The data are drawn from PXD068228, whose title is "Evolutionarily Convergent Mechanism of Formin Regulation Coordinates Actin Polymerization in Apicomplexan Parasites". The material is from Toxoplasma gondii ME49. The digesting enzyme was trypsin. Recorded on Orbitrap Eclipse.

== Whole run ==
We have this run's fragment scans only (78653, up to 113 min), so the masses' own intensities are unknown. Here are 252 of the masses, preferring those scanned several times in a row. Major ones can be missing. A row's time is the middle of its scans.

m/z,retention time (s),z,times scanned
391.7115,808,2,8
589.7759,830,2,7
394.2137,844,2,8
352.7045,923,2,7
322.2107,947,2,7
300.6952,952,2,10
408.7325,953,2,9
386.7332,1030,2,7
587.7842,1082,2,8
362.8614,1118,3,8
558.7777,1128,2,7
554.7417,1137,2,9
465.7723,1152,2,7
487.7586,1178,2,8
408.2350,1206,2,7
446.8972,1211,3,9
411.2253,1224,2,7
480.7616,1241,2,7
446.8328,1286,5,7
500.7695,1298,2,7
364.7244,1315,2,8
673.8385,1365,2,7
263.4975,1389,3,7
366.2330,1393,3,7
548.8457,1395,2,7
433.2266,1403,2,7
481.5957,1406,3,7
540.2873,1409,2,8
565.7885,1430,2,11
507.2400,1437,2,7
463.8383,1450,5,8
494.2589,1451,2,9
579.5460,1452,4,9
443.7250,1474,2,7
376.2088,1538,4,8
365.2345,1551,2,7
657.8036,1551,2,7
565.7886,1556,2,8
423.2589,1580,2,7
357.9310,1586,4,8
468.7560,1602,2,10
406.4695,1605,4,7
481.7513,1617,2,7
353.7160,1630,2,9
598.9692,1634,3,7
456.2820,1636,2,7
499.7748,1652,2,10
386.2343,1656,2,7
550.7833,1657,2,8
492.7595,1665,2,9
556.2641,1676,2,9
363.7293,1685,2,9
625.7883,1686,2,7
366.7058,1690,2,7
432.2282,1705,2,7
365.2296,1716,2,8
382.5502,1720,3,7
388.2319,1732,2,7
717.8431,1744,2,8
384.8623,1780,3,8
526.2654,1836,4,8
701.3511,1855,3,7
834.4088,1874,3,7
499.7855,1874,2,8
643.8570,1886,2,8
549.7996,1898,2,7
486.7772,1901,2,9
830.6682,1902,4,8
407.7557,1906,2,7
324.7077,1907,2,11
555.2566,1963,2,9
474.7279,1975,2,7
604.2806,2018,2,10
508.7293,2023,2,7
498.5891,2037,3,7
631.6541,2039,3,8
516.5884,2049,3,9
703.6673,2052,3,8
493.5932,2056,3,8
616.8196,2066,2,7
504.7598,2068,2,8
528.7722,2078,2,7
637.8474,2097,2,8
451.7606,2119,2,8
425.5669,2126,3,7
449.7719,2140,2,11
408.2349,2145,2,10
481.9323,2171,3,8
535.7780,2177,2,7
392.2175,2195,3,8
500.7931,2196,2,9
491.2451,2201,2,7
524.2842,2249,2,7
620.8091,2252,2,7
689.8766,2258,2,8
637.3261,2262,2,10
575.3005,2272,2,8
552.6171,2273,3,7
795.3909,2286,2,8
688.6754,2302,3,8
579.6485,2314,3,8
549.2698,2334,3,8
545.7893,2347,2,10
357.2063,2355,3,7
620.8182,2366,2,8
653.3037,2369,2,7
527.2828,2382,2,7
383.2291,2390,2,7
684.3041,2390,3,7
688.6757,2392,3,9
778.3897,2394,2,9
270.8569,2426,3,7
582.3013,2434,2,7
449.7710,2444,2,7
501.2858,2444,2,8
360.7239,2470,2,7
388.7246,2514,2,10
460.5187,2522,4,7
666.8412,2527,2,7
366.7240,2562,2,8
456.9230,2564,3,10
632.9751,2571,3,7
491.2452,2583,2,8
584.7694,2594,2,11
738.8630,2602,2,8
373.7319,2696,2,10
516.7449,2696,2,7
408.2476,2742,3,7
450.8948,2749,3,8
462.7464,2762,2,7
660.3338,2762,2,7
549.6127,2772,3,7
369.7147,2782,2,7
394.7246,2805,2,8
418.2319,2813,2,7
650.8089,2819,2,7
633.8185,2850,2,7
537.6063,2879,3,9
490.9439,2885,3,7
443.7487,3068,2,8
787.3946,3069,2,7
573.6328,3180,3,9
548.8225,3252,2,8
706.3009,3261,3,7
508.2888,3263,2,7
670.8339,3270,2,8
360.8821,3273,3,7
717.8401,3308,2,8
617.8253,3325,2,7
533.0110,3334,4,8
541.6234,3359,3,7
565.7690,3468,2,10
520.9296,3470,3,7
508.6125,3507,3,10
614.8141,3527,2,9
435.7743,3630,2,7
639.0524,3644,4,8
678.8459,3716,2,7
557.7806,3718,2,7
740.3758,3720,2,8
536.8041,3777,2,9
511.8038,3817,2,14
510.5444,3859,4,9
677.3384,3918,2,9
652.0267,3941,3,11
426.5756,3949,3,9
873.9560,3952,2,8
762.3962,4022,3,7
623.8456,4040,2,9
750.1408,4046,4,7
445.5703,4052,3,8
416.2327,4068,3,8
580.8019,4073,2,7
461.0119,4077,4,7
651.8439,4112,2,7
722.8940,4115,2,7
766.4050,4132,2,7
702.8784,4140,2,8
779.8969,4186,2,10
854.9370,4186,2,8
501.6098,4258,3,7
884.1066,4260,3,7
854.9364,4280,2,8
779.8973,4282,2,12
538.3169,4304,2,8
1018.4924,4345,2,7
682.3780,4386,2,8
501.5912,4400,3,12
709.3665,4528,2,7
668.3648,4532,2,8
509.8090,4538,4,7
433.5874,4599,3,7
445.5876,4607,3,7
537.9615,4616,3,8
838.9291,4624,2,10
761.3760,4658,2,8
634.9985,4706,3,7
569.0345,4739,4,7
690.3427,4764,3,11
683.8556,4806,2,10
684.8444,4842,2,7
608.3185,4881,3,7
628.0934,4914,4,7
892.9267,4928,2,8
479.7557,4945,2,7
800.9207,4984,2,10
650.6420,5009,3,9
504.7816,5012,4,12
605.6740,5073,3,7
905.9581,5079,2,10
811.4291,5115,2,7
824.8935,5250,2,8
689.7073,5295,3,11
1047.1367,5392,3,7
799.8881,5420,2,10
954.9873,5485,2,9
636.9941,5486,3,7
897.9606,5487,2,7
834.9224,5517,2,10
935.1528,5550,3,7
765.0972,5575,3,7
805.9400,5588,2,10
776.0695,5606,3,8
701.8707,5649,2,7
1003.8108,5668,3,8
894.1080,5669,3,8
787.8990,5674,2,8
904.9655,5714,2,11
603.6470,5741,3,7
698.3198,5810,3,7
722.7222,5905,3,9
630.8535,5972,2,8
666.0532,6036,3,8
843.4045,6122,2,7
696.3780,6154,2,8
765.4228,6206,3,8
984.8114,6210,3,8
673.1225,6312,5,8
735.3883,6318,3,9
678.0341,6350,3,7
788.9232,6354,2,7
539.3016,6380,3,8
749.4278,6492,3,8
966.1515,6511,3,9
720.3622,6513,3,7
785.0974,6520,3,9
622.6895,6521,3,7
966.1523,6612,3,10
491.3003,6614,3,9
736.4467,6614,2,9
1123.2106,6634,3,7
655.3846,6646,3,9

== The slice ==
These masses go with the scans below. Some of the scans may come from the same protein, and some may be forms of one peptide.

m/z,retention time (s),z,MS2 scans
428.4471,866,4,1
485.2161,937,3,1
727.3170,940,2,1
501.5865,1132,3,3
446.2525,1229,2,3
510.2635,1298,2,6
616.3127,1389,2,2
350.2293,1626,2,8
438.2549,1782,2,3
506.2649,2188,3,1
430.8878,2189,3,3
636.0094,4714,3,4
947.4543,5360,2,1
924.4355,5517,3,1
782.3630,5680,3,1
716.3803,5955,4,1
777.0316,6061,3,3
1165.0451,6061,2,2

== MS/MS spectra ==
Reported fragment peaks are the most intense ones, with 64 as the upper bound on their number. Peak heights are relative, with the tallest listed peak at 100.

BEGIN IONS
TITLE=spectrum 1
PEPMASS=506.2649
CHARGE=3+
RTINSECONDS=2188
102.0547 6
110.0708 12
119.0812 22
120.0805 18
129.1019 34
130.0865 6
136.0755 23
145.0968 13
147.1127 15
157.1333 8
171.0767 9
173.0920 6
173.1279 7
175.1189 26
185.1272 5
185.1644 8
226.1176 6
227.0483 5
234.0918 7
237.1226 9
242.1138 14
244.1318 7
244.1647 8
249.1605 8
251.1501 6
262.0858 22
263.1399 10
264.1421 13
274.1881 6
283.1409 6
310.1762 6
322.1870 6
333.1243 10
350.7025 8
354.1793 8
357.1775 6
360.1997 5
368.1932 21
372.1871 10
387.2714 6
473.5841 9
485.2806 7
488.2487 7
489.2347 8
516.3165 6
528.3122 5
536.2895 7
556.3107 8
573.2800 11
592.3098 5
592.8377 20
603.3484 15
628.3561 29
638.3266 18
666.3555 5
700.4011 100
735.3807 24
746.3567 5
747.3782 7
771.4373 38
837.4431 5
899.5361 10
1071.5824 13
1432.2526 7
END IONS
Peptide candidates:
1. TC[Carbamidomethyl]ALGDKAPSEVIR | confident
From: protein-serine/threonine phosphatase (TGME49_269700, S8GIR0)
Explained peaks: y(6) at 700.4011, y(7) at 771.4373, y(12)(2+) at 628.3561, y(1) at 175.1189, b(2) at 262.0858, y(11)(2+) at 592.8377, y(5) at 603.3484, y(10) at 1071.5824, b(3) at 333.1243, y(8) at 899.5361, int(GDKA) at 372.1871, y(6)(2+) at 350.7025, int(AL-CO) at 157.1333, y(10)(2+) at 536.2895, int(DK) at 244.1318, a(2) at 234.0918, y(4) at 516.3165, immonium E at 102.0547, int(ALGD) at 357.1775, y(3) at 387.2714, b(7) at 746.3567, int(AL) at 185.1272

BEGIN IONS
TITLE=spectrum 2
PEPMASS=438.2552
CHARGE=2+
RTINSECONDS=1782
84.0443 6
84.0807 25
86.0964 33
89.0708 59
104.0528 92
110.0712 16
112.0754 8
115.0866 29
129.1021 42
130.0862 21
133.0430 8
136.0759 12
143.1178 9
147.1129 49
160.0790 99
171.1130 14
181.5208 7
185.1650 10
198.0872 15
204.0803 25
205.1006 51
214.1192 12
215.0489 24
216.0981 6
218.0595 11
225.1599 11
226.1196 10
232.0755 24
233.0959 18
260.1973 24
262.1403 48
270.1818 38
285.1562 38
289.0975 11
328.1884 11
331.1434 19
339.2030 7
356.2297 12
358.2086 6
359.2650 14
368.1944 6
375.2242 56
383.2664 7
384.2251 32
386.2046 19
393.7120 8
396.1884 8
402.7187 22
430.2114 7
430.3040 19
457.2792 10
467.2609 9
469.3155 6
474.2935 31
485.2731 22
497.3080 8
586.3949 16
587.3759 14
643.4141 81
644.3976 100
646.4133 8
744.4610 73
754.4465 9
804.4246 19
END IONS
Peptide candidates:
1. MTGGVAVIK | confident
From: Heat shock protein HSP60 (HSP60, A0A125YNH2)
Explained peaks: immonium M at 104.0528, y(7) at 643.4141, y(8) at 744.4610, a(2) at 205.1006, y(1) at 147.1129, y(1)-H2O at 129.1021, int(VAV) at 270.1818, int(GGVA) at 285.1562, immonium L/I at 86.0964, immonium K-NH3 at 84.0807, y(2) at 260.1973, y(1)-NH3 at 130.0862, y(4) at 430.3040, b(2) at 233.0959, y(6) at 586.3949, int(TGG-H2O) at 198.0872, y(3) at 359.2650, int(GGV) at 214.1192, int(VAVI) at 383.2664, int(TGG) at 216.0981
Looks chimeric with: AC[Carbamidomethyl]GLVLDK, charge 2, m/z 438.24; its peaks: b(2) at 232.0755, y(2) at 262.1403, b(3) at 289.0975, y(3) at 375.2242, y(4) at 474.2935, y(5) at 587.3759, y(6) at 644.3976, y(7) at 804.4246

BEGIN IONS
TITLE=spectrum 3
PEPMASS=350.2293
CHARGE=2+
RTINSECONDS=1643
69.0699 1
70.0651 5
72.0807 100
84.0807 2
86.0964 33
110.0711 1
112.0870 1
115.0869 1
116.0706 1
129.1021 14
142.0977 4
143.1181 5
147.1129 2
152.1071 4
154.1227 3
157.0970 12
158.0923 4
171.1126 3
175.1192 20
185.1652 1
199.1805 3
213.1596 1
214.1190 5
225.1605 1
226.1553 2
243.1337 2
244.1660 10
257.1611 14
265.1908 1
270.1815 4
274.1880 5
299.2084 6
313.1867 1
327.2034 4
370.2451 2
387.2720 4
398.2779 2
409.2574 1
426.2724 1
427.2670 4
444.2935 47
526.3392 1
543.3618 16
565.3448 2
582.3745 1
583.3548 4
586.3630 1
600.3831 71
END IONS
Peptide candidates:
1. VGVGIVR | confident
From: Heat shock protein HSP60 (HSP60, A0A125YNH2)
Explained peaks: immonium V at 72.0807, y(6) at 600.3831, y(4) at 444.2935, immonium L/I at 86.0964, y(1) at 175.1192, y(5) at 543.3618, y(2)-NH3 at 257.1611, a(2) at 129.1021, b(2) at 157.0970, int(GI-CO) at 143.1181, int(GVG) at 214.1190, y(2) at 274.1880, y(3) at 387.2720, int(GVGI) at 327.2034, y(1)-NH3 at 158.0923, y(4)-NH3 at 427.2670, int(VGI) at 270.1815, y(6)-NH3 at 583.3548, int(GI) at 171.1126, a(5) at 398.2779, y(3)-NH3 at 370.2451, immonium R-NH3 at 112.0870, int(IV) at 213.1596, y(5)-NH3 at 526.3392, b(5) at 426.2724, int(IV-CO) at 185.1652, b(4) at 313.1867

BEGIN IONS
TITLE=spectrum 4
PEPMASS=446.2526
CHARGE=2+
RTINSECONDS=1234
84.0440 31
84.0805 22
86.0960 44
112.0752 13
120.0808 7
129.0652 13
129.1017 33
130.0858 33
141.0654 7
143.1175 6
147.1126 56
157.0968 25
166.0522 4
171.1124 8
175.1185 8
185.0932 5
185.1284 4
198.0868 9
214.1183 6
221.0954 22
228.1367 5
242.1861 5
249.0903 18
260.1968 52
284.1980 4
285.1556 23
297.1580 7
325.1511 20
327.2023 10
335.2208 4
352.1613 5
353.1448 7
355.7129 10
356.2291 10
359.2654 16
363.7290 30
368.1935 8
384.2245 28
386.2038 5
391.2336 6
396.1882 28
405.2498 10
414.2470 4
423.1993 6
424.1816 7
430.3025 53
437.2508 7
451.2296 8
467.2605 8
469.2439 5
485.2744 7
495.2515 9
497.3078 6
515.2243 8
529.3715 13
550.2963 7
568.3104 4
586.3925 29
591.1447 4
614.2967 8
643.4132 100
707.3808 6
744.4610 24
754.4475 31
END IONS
Against scan 2, the neutral mass is about 15.99 Da heavier. The peaks in common include that scan's y(1), y(2), y(3), y(4), y(6), y(7) and y(8). Shifted by that mass: that scan's b(2) to 249.0903.
Peptide candidates:
1. M[Oxidation]TGGVAVIK | confident
From: Heat shock protein HSP60 (HSP60, A0A125YNH2)
Explained peaks: y(7) at 643.4132, y(1) at 147.1126, y(4) at 430.3025, y(2) at 260.1968, immonium L/I at 86.0960, y(1)-NH3 at 130.0858, y(1)-H2O at 129.1017, y(8)-H2O(2+) at 363.7290, y(6) at 586.3925, int(GV) at 157.0968, y(8) at 744.4610, int(GGVA) at 285.1556, immonium K-NH3 at 84.0805, a(2) at 221.0954, b(2) at 249.0903, y(3) at 359.2654, y(5) at 529.3715, int(GVAV) at 327.2023, b(7)-H2O at 614.2967, b(6)-H2O at 515.2243, int(VA) at 171.1124, precursor-H2O(2+) at 437.2508, int(VA-CO) at 143.1175, int(GGV) at 214.1183, y(2)-H2O at 242.1861, b(6)-CH4SO at 469.2439, b(2)-CH4SO at 185.0932, b(7)-CH4SO at 568.3104, int(AVI) at 284.1980

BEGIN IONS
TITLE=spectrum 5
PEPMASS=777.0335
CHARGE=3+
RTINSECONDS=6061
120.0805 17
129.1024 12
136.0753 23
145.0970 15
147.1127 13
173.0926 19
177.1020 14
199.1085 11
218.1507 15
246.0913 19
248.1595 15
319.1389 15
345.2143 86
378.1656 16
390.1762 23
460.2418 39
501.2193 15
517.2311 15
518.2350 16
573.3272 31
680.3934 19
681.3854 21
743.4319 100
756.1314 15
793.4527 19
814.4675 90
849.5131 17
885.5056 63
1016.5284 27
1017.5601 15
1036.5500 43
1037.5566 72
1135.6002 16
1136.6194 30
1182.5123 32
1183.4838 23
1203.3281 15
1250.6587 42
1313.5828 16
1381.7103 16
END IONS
Peptide candidates:
1. GFNAQTGEYVDMMAAGIIDPTK | confident
From: Heat shock protein HSP60 (HSP60, A0A125YNH2)
Explained peaks: y(7) at 743.4319, y(8) at 814.4675, y(3) at 345.2143, y(9) at 885.5056, y(4) at 460.2418, b(11) at 1182.5123, y(5) at 573.3272, y(10) at 1016.5284, immonium Y at 136.0753, b(4) at 390.1762, immonium F at 120.0805, int(YVD) at 378.1656, b(5) at 518.2350, y(2) at 248.1595, b(3) at 319.1389, a(2) at 177.1020, y(1) at 147.1127, y(1)-H2O at 129.1024, int(PT) at 199.1085

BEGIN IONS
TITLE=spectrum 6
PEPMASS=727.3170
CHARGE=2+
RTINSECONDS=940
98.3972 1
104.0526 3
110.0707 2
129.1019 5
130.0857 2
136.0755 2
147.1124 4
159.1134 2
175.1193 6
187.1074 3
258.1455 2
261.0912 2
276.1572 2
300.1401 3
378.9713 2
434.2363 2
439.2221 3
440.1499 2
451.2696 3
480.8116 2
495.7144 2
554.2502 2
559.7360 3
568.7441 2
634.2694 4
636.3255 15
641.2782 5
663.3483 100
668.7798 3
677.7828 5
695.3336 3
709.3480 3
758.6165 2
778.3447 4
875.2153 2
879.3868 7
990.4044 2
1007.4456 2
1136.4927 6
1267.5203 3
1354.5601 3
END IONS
Peptide candidates:
1. VSMEQTHSDYEK | confident
From: Heat shock protein HSP60 (HSP60, A0A125YNH2)
Explained peaks: y(7) at 879.3868, y(9) at 1136.4927, y(1)-H2O at 129.1019, y(5) at 641.2782, y(11)(2+) at 677.7828, y(1) at 147.1124, y(10)(2+) at 634.2694, y(6) at 778.3447, b(2) at 187.1074, y(11)-H2O(2+) at 668.7798, y(10) at 1267.5203, y(3) at 439.2221, b(3)-H2O at 300.1401, y(9)-H2O(2+) at 559.7360, y(11) at 1354.5601, immonium M at 104.0526, y(8) at 1007.4456, y(8)-NH3 at 990.4044, y(8)-NH3(2+) at 495.7144, a(2) at 159.1134, y(9)(2+) at 568.7441, y(4) at 554.2502, y(2)-H2O at 258.1455, immonium Y at 136.0755, y(2) at 276.1572, y(1)-NH3 at 130.0857, immonium H at 110.0707

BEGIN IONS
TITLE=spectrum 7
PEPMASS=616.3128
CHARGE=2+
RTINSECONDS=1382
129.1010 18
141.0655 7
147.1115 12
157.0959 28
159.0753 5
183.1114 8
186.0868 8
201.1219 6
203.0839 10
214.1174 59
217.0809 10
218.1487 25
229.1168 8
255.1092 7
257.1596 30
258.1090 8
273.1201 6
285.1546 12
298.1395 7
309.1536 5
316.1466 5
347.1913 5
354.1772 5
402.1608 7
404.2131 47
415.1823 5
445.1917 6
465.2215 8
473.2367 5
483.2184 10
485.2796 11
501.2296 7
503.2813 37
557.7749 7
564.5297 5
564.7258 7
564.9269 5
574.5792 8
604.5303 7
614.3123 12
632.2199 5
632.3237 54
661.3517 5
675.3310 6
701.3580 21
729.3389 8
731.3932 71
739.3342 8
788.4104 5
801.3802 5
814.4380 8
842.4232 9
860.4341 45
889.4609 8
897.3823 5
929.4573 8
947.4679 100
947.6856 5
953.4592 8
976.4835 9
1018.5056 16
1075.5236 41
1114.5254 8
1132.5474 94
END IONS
Peptide candidates:
1. VGGASEVEVGEAK | confident
From: Heat shock protein HSP60 (HSP60, A0A125YNH2)
Explained peaks: y(9) at 947.4679, y(12) at 1132.5474, y(7) at 731.3932, b(3) at 214.1174, y(6) at 632.3237, y(4) at 404.2131, y(8) at 860.4341, y(11) at 1075.5236, y(5) at 503.2813, a(4) at 257.1596, b(2) at 157.0959, y(2) at 218.1487, a(2) at 129.1010, y(10) at 1018.5056, y(1) at 147.1115, y(6)-H2O at 614.3123, b(4) at 285.1546, int(SE) at 217.0809, b(6)-H2O at 483.2184, y(8)-H2O at 842.4232, int(EV) at 229.1168, y(9)-H2O at 929.4573, b(8) at 729.3389, y(12)-H2O at 1114.5254, int(GEA) at 258.1090, int(GGA) at 186.0868, b(6) at 501.2296, y(12)-H2O(2+) at 557.7749, int(AS-H2O) at 141.0655, y(2)-NH3 at 201.1219, int(GGAS) at 273.1201, int(SEVE) at 445.1917, b(5)-H2O at 354.1772, int(AS) at 159.0753, y(3) at 347.1913, int(EVGE) at 415.1823, a(6) at 473.2367

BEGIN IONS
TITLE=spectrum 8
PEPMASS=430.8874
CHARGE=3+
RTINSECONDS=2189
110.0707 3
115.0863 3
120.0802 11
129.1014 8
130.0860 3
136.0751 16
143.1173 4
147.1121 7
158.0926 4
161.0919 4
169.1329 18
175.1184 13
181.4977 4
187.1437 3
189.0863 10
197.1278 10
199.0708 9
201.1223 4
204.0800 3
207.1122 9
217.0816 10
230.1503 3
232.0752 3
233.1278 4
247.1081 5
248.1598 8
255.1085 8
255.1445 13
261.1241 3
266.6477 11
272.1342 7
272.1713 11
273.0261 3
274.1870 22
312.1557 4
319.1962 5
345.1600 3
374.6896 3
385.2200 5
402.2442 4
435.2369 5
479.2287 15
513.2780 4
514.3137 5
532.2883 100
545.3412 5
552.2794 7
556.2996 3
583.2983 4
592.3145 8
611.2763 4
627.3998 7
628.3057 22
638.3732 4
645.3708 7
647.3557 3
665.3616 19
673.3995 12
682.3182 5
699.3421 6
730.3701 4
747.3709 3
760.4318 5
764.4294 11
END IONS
Peptide candidates:
1. DRIQDALC[Carbamidomethyl]ATK | confident
From: Heat shock protein HSP60 (HSP60, A0A125YNH2)
Explained peaks: b(5) at 628.3057, y(4) at 479.2287, y(2) at 248.1598, y(5) at 592.3145, b(2)-NH3 at 255.1085, y(1)-H2O at 129.1014, b(2) at 272.1342, y(1) at 147.1121, b(6) at 699.3421, y(3) at 319.1962, b(3) at 385.2200, b(6)-NH3 at 682.3182, b(5)-NH3 at 611.2763, b(4) at 513.2780, y(1)-NH3 at 130.0860, int(ALC[Carbamidomethyl]) at 345.1600, y(2)-H2O at 230.1503

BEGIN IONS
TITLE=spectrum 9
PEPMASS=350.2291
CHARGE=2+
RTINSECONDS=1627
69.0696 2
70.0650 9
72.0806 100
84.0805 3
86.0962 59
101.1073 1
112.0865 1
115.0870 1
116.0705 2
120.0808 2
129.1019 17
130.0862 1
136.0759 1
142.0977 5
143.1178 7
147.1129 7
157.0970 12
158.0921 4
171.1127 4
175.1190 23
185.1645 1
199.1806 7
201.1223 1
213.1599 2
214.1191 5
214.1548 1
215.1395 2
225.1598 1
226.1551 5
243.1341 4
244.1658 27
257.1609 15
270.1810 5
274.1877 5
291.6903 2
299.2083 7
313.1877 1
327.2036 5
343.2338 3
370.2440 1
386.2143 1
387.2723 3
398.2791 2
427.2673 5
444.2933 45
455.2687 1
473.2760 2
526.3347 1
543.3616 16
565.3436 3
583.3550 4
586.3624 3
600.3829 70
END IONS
Same precursor as scan 3 and at about the same time. The peaks in common include scan 3's b(2), b(4), y(1), y(2), y(3), y(4), y(5) and y(6).
Peptide candidates:
1. VGVGIVR | confident
From: Heat shock protein HSP60 (HSP60, A0A125YNH2)
Explained peaks: immonium V at 72.0806, y(6) at 600.3829, immonium L/I at 86.0962, y(4) at 444.2933, y(1) at 175.1190, a(2) at 129.1019, y(5) at 543.3616, y(2)-NH3 at 257.1609, b(2) at 157.0970, int(GI-CO) at 143.1178, int(GVG) at 214.1191, y(2) at 274.1877, y(4)-NH3 at 427.2673, int(VGI) at 270.1810, int(GVGI) at 327.2036, y(1)-NH3 at 158.0921, y(6)-NH3 at 583.3550, int(GI) at 171.1127, y(3) at 387.2723, int(IV) at 213.1599, y(5)-NH3 at 526.3347, y(3)-NH3 at 370.2440, b(4) at 313.1877, immonium R-NH3 at 112.0865, int(IV-CO) at 185.1645

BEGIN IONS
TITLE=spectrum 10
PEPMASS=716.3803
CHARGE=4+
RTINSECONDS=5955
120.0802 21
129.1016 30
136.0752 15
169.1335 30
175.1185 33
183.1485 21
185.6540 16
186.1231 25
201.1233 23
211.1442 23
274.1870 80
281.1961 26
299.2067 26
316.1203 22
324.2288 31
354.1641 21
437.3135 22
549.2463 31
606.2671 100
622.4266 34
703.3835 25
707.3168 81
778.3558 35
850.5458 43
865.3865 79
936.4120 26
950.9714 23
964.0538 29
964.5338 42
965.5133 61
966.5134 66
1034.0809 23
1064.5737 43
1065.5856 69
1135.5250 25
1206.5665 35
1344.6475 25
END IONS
Peptide candidates:
1. GKLPLLLDLDNTLLHAQAASATGC[Carbamidomethyl]DVR | fairly confident
From: protein-serine/threonine phosphatase (TGME49_269700, S8GIR0)
Explained peaks: y(5) at 606.2671, y(6) at 707.3168, y(2) at 274.1870, y(8) at 865.3865, b(8) at 850.5458, y(12) at 1206.5665, y(7) at 778.3558, b(6) at 622.4266, y(1) at 175.1185, int(LPL) at 324.2288, y(4) at 549.2463, b(18)(2+) at 964.0538, y(9) at 936.4120, b(3) at 299.2067, b(3)-H2O at 281.1961, b(2) at 186.1231, y(11) at 1135.5250, int(LP) at 211.1442, b(20)-H2O(2+) at 1034.0809, int(LPLL) at 437.3135, y(6)(2+) at 354.1641, int(LP-CO) at 183.1485

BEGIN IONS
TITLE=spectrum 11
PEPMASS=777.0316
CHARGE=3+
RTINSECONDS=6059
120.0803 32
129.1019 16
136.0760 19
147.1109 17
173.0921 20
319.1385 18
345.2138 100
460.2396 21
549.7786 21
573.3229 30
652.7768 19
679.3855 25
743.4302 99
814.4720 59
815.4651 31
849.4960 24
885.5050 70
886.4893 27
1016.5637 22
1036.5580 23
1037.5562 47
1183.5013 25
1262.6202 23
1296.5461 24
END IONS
Same precursor as scan 5 and at about the same time. Shared peaks include scan 5's b(3), y(1), y(3), y(4), y(5), y(7), y(8) and y(9).
Peptide candidates:
1. GFNAQTGEYVDMMAAGIIDPTK | fairly confident
From: Heat shock protein HSP60 (HSP60, A0A125YNH2)
Explained peaks: y(3) at 345.2138, y(7) at 743.4302, y(9) at 885.5050, y(8) at 814.4720, immonium F at 120.0803, y(5) at 573.3229, y(12) at 1262.6202, y(10) at 1016.5637, y(4) at 460.2396, immonium Y at 136.0760, b(3) at 319.1385, y(1) at 147.1109, y(1)-H2O at 129.1019

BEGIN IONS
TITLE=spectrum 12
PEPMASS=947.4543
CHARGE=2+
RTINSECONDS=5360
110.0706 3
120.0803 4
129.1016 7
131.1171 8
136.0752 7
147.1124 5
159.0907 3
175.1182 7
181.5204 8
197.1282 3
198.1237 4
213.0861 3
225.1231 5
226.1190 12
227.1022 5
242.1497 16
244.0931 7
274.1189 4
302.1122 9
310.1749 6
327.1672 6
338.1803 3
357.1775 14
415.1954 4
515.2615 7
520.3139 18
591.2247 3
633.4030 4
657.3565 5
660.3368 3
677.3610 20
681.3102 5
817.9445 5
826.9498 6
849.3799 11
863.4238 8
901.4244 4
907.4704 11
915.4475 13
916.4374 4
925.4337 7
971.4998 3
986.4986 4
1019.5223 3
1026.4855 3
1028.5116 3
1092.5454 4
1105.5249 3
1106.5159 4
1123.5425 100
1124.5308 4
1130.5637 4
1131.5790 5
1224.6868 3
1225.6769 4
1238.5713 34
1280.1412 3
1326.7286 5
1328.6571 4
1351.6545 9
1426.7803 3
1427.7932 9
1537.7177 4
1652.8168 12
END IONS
Peptide candidates:
1. LQDWIDPYGEPELYR | confident
From: protein-serine/threonine phosphatase (TGME49_269700, S8GIR0)
Explained peaks: y(9) at 1123.5425, y(10) at 1238.5713, y(5) at 677.3610, b(2) at 242.1497, b(3) at 357.1775, int(DW) at 302.1122, y(11) at 1351.6545, y(7) at 863.4238, immonium Y at 136.0752, int(QD) at 244.0931, y(1) at 175.1182, b(2)-NH3 at 225.1231, int(EP) at 227.1022, y(9)-NH3 at 1106.5159, int(DWI) at 415.1954, y(12) at 1537.7177, int(DW-CO) at 274.1189, immonium W at 159.0907, y(5)-NH3 at 660.3368, int(DP) at 213.0861, y(2) at 338.1803, y(8) at 1026.4855, y(9)-H2O at 1105.5249

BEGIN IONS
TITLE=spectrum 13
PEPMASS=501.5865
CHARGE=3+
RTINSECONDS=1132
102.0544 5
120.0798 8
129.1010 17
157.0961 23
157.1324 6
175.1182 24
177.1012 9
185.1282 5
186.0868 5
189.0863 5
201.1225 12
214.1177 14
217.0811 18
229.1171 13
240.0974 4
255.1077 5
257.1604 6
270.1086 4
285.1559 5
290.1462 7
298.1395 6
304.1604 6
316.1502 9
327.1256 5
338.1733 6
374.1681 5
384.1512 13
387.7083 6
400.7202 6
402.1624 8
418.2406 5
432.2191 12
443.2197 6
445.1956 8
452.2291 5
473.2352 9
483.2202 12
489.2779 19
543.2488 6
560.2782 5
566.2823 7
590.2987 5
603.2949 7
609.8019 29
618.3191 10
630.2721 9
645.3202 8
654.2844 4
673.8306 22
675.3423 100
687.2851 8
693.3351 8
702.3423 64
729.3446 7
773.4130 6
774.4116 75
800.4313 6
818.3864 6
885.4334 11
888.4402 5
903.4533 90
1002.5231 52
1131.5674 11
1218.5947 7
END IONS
Against scan 7, the neutral mass is about 271.13 Da heavier. Shared peaks include that scan's b(2), b(3), b(4) and b(8). Moved by the same mass: that scan's y(1) to 418.2406 (y(3) here), y(2) to 489.2779 (y(4) here), y(3) to 618.3191 (y(5) here), y(4) to 675.3423 (y(6) here), y(5) to 774.4116 (y(7) here).
Peptide candidates:
1. VGGASEVEVGEAKDR | confident
From: Heat shock protein HSP60 (HSP60, A0A125YNH2)
Explained peaks: y(6) at 675.3423, y(8) at 903.4533, y(7) at 774.4116, y(14)(2+) at 702.3423, y(9) at 1002.5231, y(11)(2+) at 609.8019, y(1) at 175.1182, b(2) at 157.0961, y(13)(2+) at 673.8306, y(4) at 489.2779, int(SE) at 217.0811, a(2) at 129.1010, b(3) at 214.1177, int(EV) at 229.1171, int(EV-CO) at 201.1225, b(6)-H2O at 483.2202, b(10) at 885.4334, y(10) at 1131.5674, y(5) at 618.3191, int(SEV) at 316.1502, int(SEVE) at 445.1956, y(14)-H2O(2+) at 693.3351, y(12)(2+) at 645.3202, y(10)(2+) at 566.2823, y(2) at 290.1462, b(8) at 729.3446, y(11) at 1218.5947, y(8)-H2O(2+) at 443.2197, y(7)(2+) at 387.7083, a(4) at 257.1604, y(6)(2+) at 338.1733, int(SEV-H2O) at 298.1395, y(3) at 418.2406, immonium E at 102.0544, int(SE-CO) at 189.0863, y(8)(2+) at 452.2291, int(GGA) at 186.0868, b(4) at 285.1559

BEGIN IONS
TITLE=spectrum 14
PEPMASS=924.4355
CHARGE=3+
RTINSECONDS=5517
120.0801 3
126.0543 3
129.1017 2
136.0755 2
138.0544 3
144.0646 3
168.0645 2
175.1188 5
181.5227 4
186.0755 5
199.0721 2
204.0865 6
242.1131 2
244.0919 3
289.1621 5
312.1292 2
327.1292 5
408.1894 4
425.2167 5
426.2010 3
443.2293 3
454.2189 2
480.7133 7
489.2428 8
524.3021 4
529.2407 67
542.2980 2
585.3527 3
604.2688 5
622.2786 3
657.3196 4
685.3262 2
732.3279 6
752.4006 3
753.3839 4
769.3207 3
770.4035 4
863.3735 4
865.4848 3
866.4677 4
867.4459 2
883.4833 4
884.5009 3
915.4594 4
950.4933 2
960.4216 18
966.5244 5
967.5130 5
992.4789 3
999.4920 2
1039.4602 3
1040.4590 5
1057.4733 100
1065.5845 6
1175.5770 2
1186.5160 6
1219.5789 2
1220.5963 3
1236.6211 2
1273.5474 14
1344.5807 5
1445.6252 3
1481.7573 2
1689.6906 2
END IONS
Peptide candidates:
1. ANGSIVDLLTVNETASEPPMQDAENR | fairly confident
From: Eukaryotic translation initiation factor 3 subunit 7, putative (TGME49_317720, A0A125YUR1)
Explained peaks: y(9) at 1057.4733, y(9)(2+) at 529.2407, y(8) at 960.4216, y(11) at 1273.5474, y(4) at 489.2428, y(8)(2+) at 480.7133, y(10) at 1186.5160, b(11)-H2O at 1065.5845, y(6) at 732.3279, y(12) at 1344.5807, y(2) at 289.1621, y(1) at 175.1188, y(5) at 604.2688, b(10)-NH3 at 967.5130, b(10)-H2O at 966.5244, b(5)-H2O at 425.2167, b(8) at 770.4035, b(8)-NH3 at 753.3839, y(7) at 863.3735, b(9) at 883.4833, b(9)-NH3 at 866.4677, b(7) at 657.3196, int(NE) at 244.0919, b(5) at 443.2293, b(5)-NH3 at 426.2010, b(8)-H2O at 752.4006, y(9)-H2O at 1039.4602, b(9)-H2O at 865.4848, y(13) at 1445.6252, b(4)-H2O at 312.1292, b(15)-NH3 at 1481.7573, b(6) at 542.2980

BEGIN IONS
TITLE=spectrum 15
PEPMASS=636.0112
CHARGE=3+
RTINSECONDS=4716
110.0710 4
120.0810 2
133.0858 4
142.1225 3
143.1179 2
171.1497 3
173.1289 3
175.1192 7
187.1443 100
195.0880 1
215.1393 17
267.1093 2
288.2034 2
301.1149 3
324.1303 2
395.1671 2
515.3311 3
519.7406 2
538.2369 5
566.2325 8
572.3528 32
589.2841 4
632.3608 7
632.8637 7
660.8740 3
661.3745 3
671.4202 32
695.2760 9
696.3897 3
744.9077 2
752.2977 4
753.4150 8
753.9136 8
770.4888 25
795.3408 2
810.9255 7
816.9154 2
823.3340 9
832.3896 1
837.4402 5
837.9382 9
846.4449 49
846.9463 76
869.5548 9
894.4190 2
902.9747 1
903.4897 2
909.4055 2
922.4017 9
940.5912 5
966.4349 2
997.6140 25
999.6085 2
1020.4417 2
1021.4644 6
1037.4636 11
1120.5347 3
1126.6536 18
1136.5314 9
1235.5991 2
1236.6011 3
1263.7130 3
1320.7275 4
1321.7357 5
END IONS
Peptide candidates:
1. TIADNAGHEGAVVVGNLLR | confident
From: Heat shock protein HSP60 (HSP60, A0A125YNH2)
Explained peaks: a(2) at 187.1443, y(17)(2+) M+1 at 846.9463, y(17)(2+) at 846.4449, y(5) at 572.3528, y(6) at 671.4202, y(7) at 770.4888, y(10) at 997.6140, y(11) at 1126.6536, b(2) at 215.1393, b(11) at 1037.4636, y(17)-NH3(2+) at 837.9382, b(12) at 1136.5314, y(8) at 869.5548, y(15)(2+) M+1 at 753.9136, y(15)(2+) at 753.4150, y(16)(2+) at 810.9255, y(12)(2+) M+1 at 632.8637, y(1) at 175.1192, y(12)(2+) at 632.3608, y(13) M+1 at 1321.7357, y(17)-H2O(2+) at 837.4402, y(9) at 940.5912, y(13) at 1320.7275, immonium H at 110.0710, y(4) at 515.3311, y(12) at 1263.7130, y(13)(2+) M+1 at 661.3745, int(ADN) at 301.1149, b(13) M+1 at 1236.6011, y(13)(2+) at 660.8740, y(14)(2+) at 696.3897, y(2) at 288.2034, b(13) at 1235.5991, int(HE) at 267.1093, int(AGHE) at 395.1671, b(11)-NH3 at 1020.4417, b(9) at 909.4055, int(GHE) at 324.1303, y(15)-NH3(2+) at 744.9077, b(10) at 966.4349, int(GH) at 195.0880, y(18)(2+) at 902.9747

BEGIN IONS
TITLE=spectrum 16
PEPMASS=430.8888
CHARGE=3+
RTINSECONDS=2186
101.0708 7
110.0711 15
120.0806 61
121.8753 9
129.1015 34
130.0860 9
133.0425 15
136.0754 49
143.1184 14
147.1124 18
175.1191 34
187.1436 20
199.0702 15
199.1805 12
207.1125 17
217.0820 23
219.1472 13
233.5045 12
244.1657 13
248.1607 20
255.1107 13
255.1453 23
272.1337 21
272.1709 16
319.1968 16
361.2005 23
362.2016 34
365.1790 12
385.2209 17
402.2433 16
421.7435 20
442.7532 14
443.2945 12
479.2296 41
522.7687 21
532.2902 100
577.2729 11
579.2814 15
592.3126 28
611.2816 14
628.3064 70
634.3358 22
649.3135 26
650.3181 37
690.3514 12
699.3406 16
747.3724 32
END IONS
The same precursor as scan 8 and at about the same time. Recurring here: that scan's b(3), b(5), b(6), y(1), y(2), y(3), y(4) and y(5).
Peptide candidates:
1. DRIQDALC[Carbamidomethyl]ATK | confident
From: Heat shock protein HSP60 (HSP60, A0A125YNH2)
Explained peaks: b(5) at 628.3064, y(4) at 479.2296, y(1)-H2O at 129.1015, y(5) at 592.3126, b(2) at 272.1337, y(2) at 248.1607, y(1) at 147.1124, b(3) at 385.2209, b(6) at 699.3406, y(3) at 319.1968, immonium C(cam) at 133.0425, b(5)-NH3 at 611.2816, b(2)-NH3 at 255.1107, y(1)-NH3 at 130.0860, immonium Q at 101.0708

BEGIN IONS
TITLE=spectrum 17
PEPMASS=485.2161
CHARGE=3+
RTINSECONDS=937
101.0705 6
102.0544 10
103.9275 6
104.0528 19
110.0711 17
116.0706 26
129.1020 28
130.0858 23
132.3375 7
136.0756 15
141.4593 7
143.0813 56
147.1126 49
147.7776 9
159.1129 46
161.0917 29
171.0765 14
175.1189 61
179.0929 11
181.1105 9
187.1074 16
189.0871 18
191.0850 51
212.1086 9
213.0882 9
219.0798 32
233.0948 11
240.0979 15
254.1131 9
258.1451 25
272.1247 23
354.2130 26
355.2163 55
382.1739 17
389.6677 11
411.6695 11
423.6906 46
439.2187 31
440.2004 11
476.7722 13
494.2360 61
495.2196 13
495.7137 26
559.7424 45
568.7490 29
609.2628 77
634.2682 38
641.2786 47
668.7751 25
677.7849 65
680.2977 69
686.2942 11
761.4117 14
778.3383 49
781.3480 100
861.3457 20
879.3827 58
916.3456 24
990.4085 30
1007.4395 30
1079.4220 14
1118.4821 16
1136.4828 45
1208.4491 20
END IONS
The same neutral mass as scan 6, at another charge and at about the same time. The peaks in common include scan 6's y(5), y(6), y(7), y(8), y(9), y(9)(2+), y(10)(2+) and y(11)(2+).
Peptide candidates:
1. VSMEQTHSDYEK | confident
From: Heat shock protein HSP60 (HSP60, A0A125YNH2)
Explained peaks: y(11)(2+) at 677.7849, y(7) at 879.3827, int(SM-CO) at 191.0850, y(1) at 147.1126, y(6) at 778.3383, y(5) at 641.2786, a(2) at 159.1129, y(9)-H2O(2+) at 559.7424, y(9) at 1136.4828, y(10)(2+) at 634.2682, int(SM) at 219.0798, y(3) at 439.2187, y(8)-NH3 at 990.4085, y(8) at 1007.4395, y(9)(2+) at 568.7490, y(1)-H2O at 129.1020, y(8)-NH3(2+) at 495.7137, y(2)-H2O at 258.1451, y(11)-H2O(2+) at 668.7751, y(1)-NH3 at 130.0858, immonium M at 104.0528, immonium H at 110.0711, b(2) at 187.1074, y(9)-H2O at 1118.4821, immonium Y at 136.0756, y(8)-H2O(2+) at 495.2196, y(6)(2+) at 389.6677, y(7)(2+) at 440.2004, immonium E at 102.0544, immonium Q at 101.0705

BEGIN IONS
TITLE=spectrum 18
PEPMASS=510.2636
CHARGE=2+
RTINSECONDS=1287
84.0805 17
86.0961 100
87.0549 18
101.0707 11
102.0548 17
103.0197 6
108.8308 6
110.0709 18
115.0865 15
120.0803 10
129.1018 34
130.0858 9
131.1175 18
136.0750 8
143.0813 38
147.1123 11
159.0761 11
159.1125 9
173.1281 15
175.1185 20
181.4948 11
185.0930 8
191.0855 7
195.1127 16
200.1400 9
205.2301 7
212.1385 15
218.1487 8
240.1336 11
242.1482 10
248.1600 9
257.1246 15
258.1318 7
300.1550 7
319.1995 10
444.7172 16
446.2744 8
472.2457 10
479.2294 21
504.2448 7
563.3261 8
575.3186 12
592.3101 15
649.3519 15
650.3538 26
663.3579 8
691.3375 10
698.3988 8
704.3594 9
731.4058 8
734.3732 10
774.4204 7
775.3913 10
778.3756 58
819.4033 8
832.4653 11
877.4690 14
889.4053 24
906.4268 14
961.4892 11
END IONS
Compared with scan 8, this peptide measures about 271.13 Da lighter. Shared peaks include scan 8's y(1), y(2), y(3), y(4) and y(5). Moved by the same mass: that scan's b(4) to 242.1482 (b(2) here).
Peptide candidates:
1. IQDALC[Carbamidomethyl]ATK | confident
From: Heat shock protein HSP60 (HSP60, A0A125YNH2)
Explained peaks: immonium L/I at 86.0961, y(7) at 778.3756, y(1)-H2O at 129.1018, y(8)-NH3 at 889.4053, y(4) at 479.2294, immonium K-NH3 at 84.0805, y(8)-H2O(2+) at 444.7172, y(5) at 592.3101, y(8) at 906.4268, immonium Q at 101.0707, y(1) at 147.1123, b(2) at 242.1482, y(3) at 319.1995, y(2) at 248.1600, y(1)-NH3 at 130.0858, y(6) at 663.3579, int(DAL) at 300.1550

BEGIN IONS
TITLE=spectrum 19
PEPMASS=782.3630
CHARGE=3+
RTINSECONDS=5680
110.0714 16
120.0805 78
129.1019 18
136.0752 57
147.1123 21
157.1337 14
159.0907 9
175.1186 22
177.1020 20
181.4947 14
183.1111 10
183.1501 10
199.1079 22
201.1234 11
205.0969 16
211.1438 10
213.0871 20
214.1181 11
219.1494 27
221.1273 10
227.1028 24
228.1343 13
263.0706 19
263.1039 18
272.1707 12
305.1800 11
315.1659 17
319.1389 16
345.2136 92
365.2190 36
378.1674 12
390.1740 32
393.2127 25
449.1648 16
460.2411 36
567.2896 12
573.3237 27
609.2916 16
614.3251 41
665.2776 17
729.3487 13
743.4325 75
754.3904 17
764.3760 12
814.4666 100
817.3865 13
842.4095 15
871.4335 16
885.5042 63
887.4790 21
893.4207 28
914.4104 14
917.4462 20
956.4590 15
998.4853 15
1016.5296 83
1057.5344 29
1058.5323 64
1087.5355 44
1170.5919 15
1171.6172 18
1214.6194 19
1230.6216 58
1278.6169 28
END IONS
Against scan 5, the neutral mass is about 15.99 Da heavier. Shared peaks include that scan's y(1), y(3), y(4), y(5), y(7), y(8), y(9) and y(10).
Peptide candidates:
1. GFNAQTGEYVDM[Oxidation]MAAGIIDPTK | fairly confident
From: Heat shock protein HSP60 (HSP60, A0A125YNH2)
Explained peaks: y(8) at 814.4666, y(3) at 345.2136, y(10) at 1016.5296, immonium F at 120.0805, y(7) at 743.4325, y(9) at 885.5042, immonium Y at 136.0752, y(4) at 460.2411, b(4) at 390.1740, y(12) at 1278.6169, y(5) at 573.3237, int(PT) at 199.1079, y(1) at 147.1123, int(DP) at 213.0871, a(2) at 177.1020, int(DM[Oxidation]) at 263.0706, y(1)-H2O at 129.1019, b(3) at 319.1389, b(2) at 205.0969, int(YVD) at 378.1674

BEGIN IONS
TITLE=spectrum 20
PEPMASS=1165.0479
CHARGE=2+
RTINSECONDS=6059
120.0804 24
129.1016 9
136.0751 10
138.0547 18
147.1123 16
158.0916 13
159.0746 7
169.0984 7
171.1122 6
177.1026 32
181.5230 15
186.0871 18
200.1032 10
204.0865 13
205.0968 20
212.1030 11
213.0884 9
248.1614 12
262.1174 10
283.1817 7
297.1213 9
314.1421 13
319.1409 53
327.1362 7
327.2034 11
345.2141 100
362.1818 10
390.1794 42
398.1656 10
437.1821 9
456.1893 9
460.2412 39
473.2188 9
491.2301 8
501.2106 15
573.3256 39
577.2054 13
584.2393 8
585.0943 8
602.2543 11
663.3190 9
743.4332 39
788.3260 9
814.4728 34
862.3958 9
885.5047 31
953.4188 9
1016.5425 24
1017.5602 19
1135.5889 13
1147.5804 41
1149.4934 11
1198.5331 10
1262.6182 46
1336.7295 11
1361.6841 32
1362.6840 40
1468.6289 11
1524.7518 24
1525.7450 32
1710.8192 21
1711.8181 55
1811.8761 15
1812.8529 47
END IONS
Same neutral mass as scan 5, at another charge and at about the same time. The peaks in common include that scan's y(2), y(3), y(4), y(5), y(7), y(8), y(9) and y(10).
Peptide candidates:
1. GFNAQTGEYVDMMAAGIIDPTK | confident
From: Heat shock protein HSP60 (HSP60, A0A125YNH2)
Explained peaks: y(3) at 345.2141, b(3) at 319.1409, y(12) at 1262.6182, b(4) at 390.1794, y(11) at 1147.5804, y(13) M+1 at 1362.6840, y(5) at 573.3256, y(4) at 460.2412, y(7) at 743.4332, y(8) at 814.4728, y(14) M+1 at 1525.7450, y(13) at 1361.6841, a(2) at 177.1026, y(9) at 885.5047, y(10) at 1016.5425, y(14) at 1524.7518, immonium F at 120.0804, y(16) at 1710.8192, b(2) at 205.0968, int(NA) at 186.0871, y(1) at 147.1123, b(5)-NH3 at 501.2106, y(17) at 1811.8761, int(NA-CO) at 158.0916, y(2) at 248.1614, y(3)-H2O at 327.2034, b(6)-NH3 at 602.2543, a(4) at 362.1818, int(FN) at 262.1174, int(AQ) at 200.1032, immonium Y at 136.0751, y(1)-H2O at 129.1016, b(8)-NH3 at 788.3260, int(DP) at 213.0884, int(GI) at 171.1122

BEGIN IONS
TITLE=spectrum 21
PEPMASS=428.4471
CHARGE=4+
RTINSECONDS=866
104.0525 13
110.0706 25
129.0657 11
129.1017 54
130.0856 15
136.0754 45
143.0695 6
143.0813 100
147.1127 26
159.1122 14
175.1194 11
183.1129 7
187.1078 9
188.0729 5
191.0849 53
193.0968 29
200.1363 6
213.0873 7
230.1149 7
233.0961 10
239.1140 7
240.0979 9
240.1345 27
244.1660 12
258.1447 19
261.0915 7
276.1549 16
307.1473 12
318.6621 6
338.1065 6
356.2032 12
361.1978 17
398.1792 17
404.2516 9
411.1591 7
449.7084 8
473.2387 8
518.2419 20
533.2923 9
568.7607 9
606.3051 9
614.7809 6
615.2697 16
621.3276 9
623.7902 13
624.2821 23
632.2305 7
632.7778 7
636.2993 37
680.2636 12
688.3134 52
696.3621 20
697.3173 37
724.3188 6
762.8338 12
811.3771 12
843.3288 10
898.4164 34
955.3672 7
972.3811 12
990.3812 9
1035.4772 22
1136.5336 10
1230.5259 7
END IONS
Relative to scan 17, this peptide measures about 257.13 Da heavier. Recurring here: scan 17's b(2) and y(1). Moved by the same mass, divided by the ion's charge: that scan's y(3) to 696.3621 (y(5) here), y(5) to 898.4164 (y(7) here), y(6) to 1035.4772 (y(8) here), y(6)(2+) to 518.2419 (y(8)(2+) here), y(7) to 1136.5336 (y(9) here).
Peptide candidates:
1. VSMEQTHSDYEKEK | confident
From: Heat shock protein HSP60 (HSP60, A0A125YNH2)
Explained peaks: y(1)-H2O at 129.1017, y(11)-H2O(2+) at 688.3134, immonium Y at 136.0754, y(11)(2+) at 697.3173, y(7) at 898.4164, y(1) at 147.1127, immonium H at 110.0706, y(10)-NH3(2+) at 624.2821, y(8) at 1035.4772, y(8)(2+) at 518.2419, y(5) at 696.3621, y(2)-H2O at 258.1447, b(7)-H2O(2+) at 398.1792, y(2) at 276.1549, y(1)-NH3 at 130.0856, a(2) at 159.1122, immonium M at 104.0525, y(10)-H2O(2+) at 623.7902, y(12)(2+) at 762.8338, y(6) at 811.3771, int(ME-CO) at 233.0961, y(9) at 1136.5336, y(3) at 404.2516, b(2) at 187.1078, y(4) at 533.2923, y(9)(2+) at 568.7607, y(7)(2+) at 449.7084, int(ME) at 261.0915, int(QT) at 230.1149, int(TH) at 239.1140

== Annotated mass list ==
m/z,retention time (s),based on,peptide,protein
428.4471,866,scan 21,VSMEQTHSDYEKEK,HSP60
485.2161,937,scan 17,VSMEQTHSDYEK,HSP60
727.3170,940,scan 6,VSMEQTHSDYEK,HSP60
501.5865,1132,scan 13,VGGASEVEVGEAKDR,HSP60
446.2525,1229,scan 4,M[Oxidation]TGGVAVIK,HSP60
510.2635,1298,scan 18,IQDALC[Carbamidomethyl]ATK,HSP60
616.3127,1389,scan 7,VGGASEVEVGEAK,HSP60
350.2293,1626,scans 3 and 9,VGVGIVR,HSP60
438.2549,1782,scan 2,MTGGVAVIK,HSP60
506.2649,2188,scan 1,TC[Carbamidomethyl]ALGDKAPSEVIR,protein-serine/threonine phosphatase (S8GIR0)
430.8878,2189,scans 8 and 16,DRIQDALC[Carbamidomethyl]ATK,HSP60
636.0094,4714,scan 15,TIADNAGHEGAVVVGNLLR,HSP60
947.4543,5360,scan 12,LQDWIDPYGEPELYR,protein-serine/threonine phosphatase (S8GIR0)
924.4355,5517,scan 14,ANGSIVDLLTVNETASEPPMQDAENR,"Eukaryotic translation initiation factor 3 subunit 7, putative (A0A125YUR1)"
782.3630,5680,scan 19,GFNAQTGEYVDM[Oxidation]MAAGIIDPTK,HSP60
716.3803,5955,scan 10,GKLPLLLDLDNTLLHAQAASATGC[Carbamidomethyl]DVR,protein-serine/threonine phosphatase (S8GIR0)
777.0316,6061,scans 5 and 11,GFNAQTGEYVDMMAAGIIDPTK,HSP60
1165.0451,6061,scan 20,GFNAQTGEYVDMMAAGIIDPTK,HSP60

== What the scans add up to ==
- Scans 1, 10 and 12: 3 peptides of protein-serine/threonine phosphatase (TGME49_269700, S8GIR0). These scans cover residues 688-701 and 737-778 of its 1248 residues.
- Scans 2, 3, 4, 5, 6, 7, 8, 9, 11, 13, 15, 16, 17, 18, 19, 20 and 21: 10 peptides of Heat shock protein HSP60 (HSP60, A0A125YNH2). These scans cover residues 375-388, 396-428, 462-468, 477-495 and 502-523 of its 575 residues.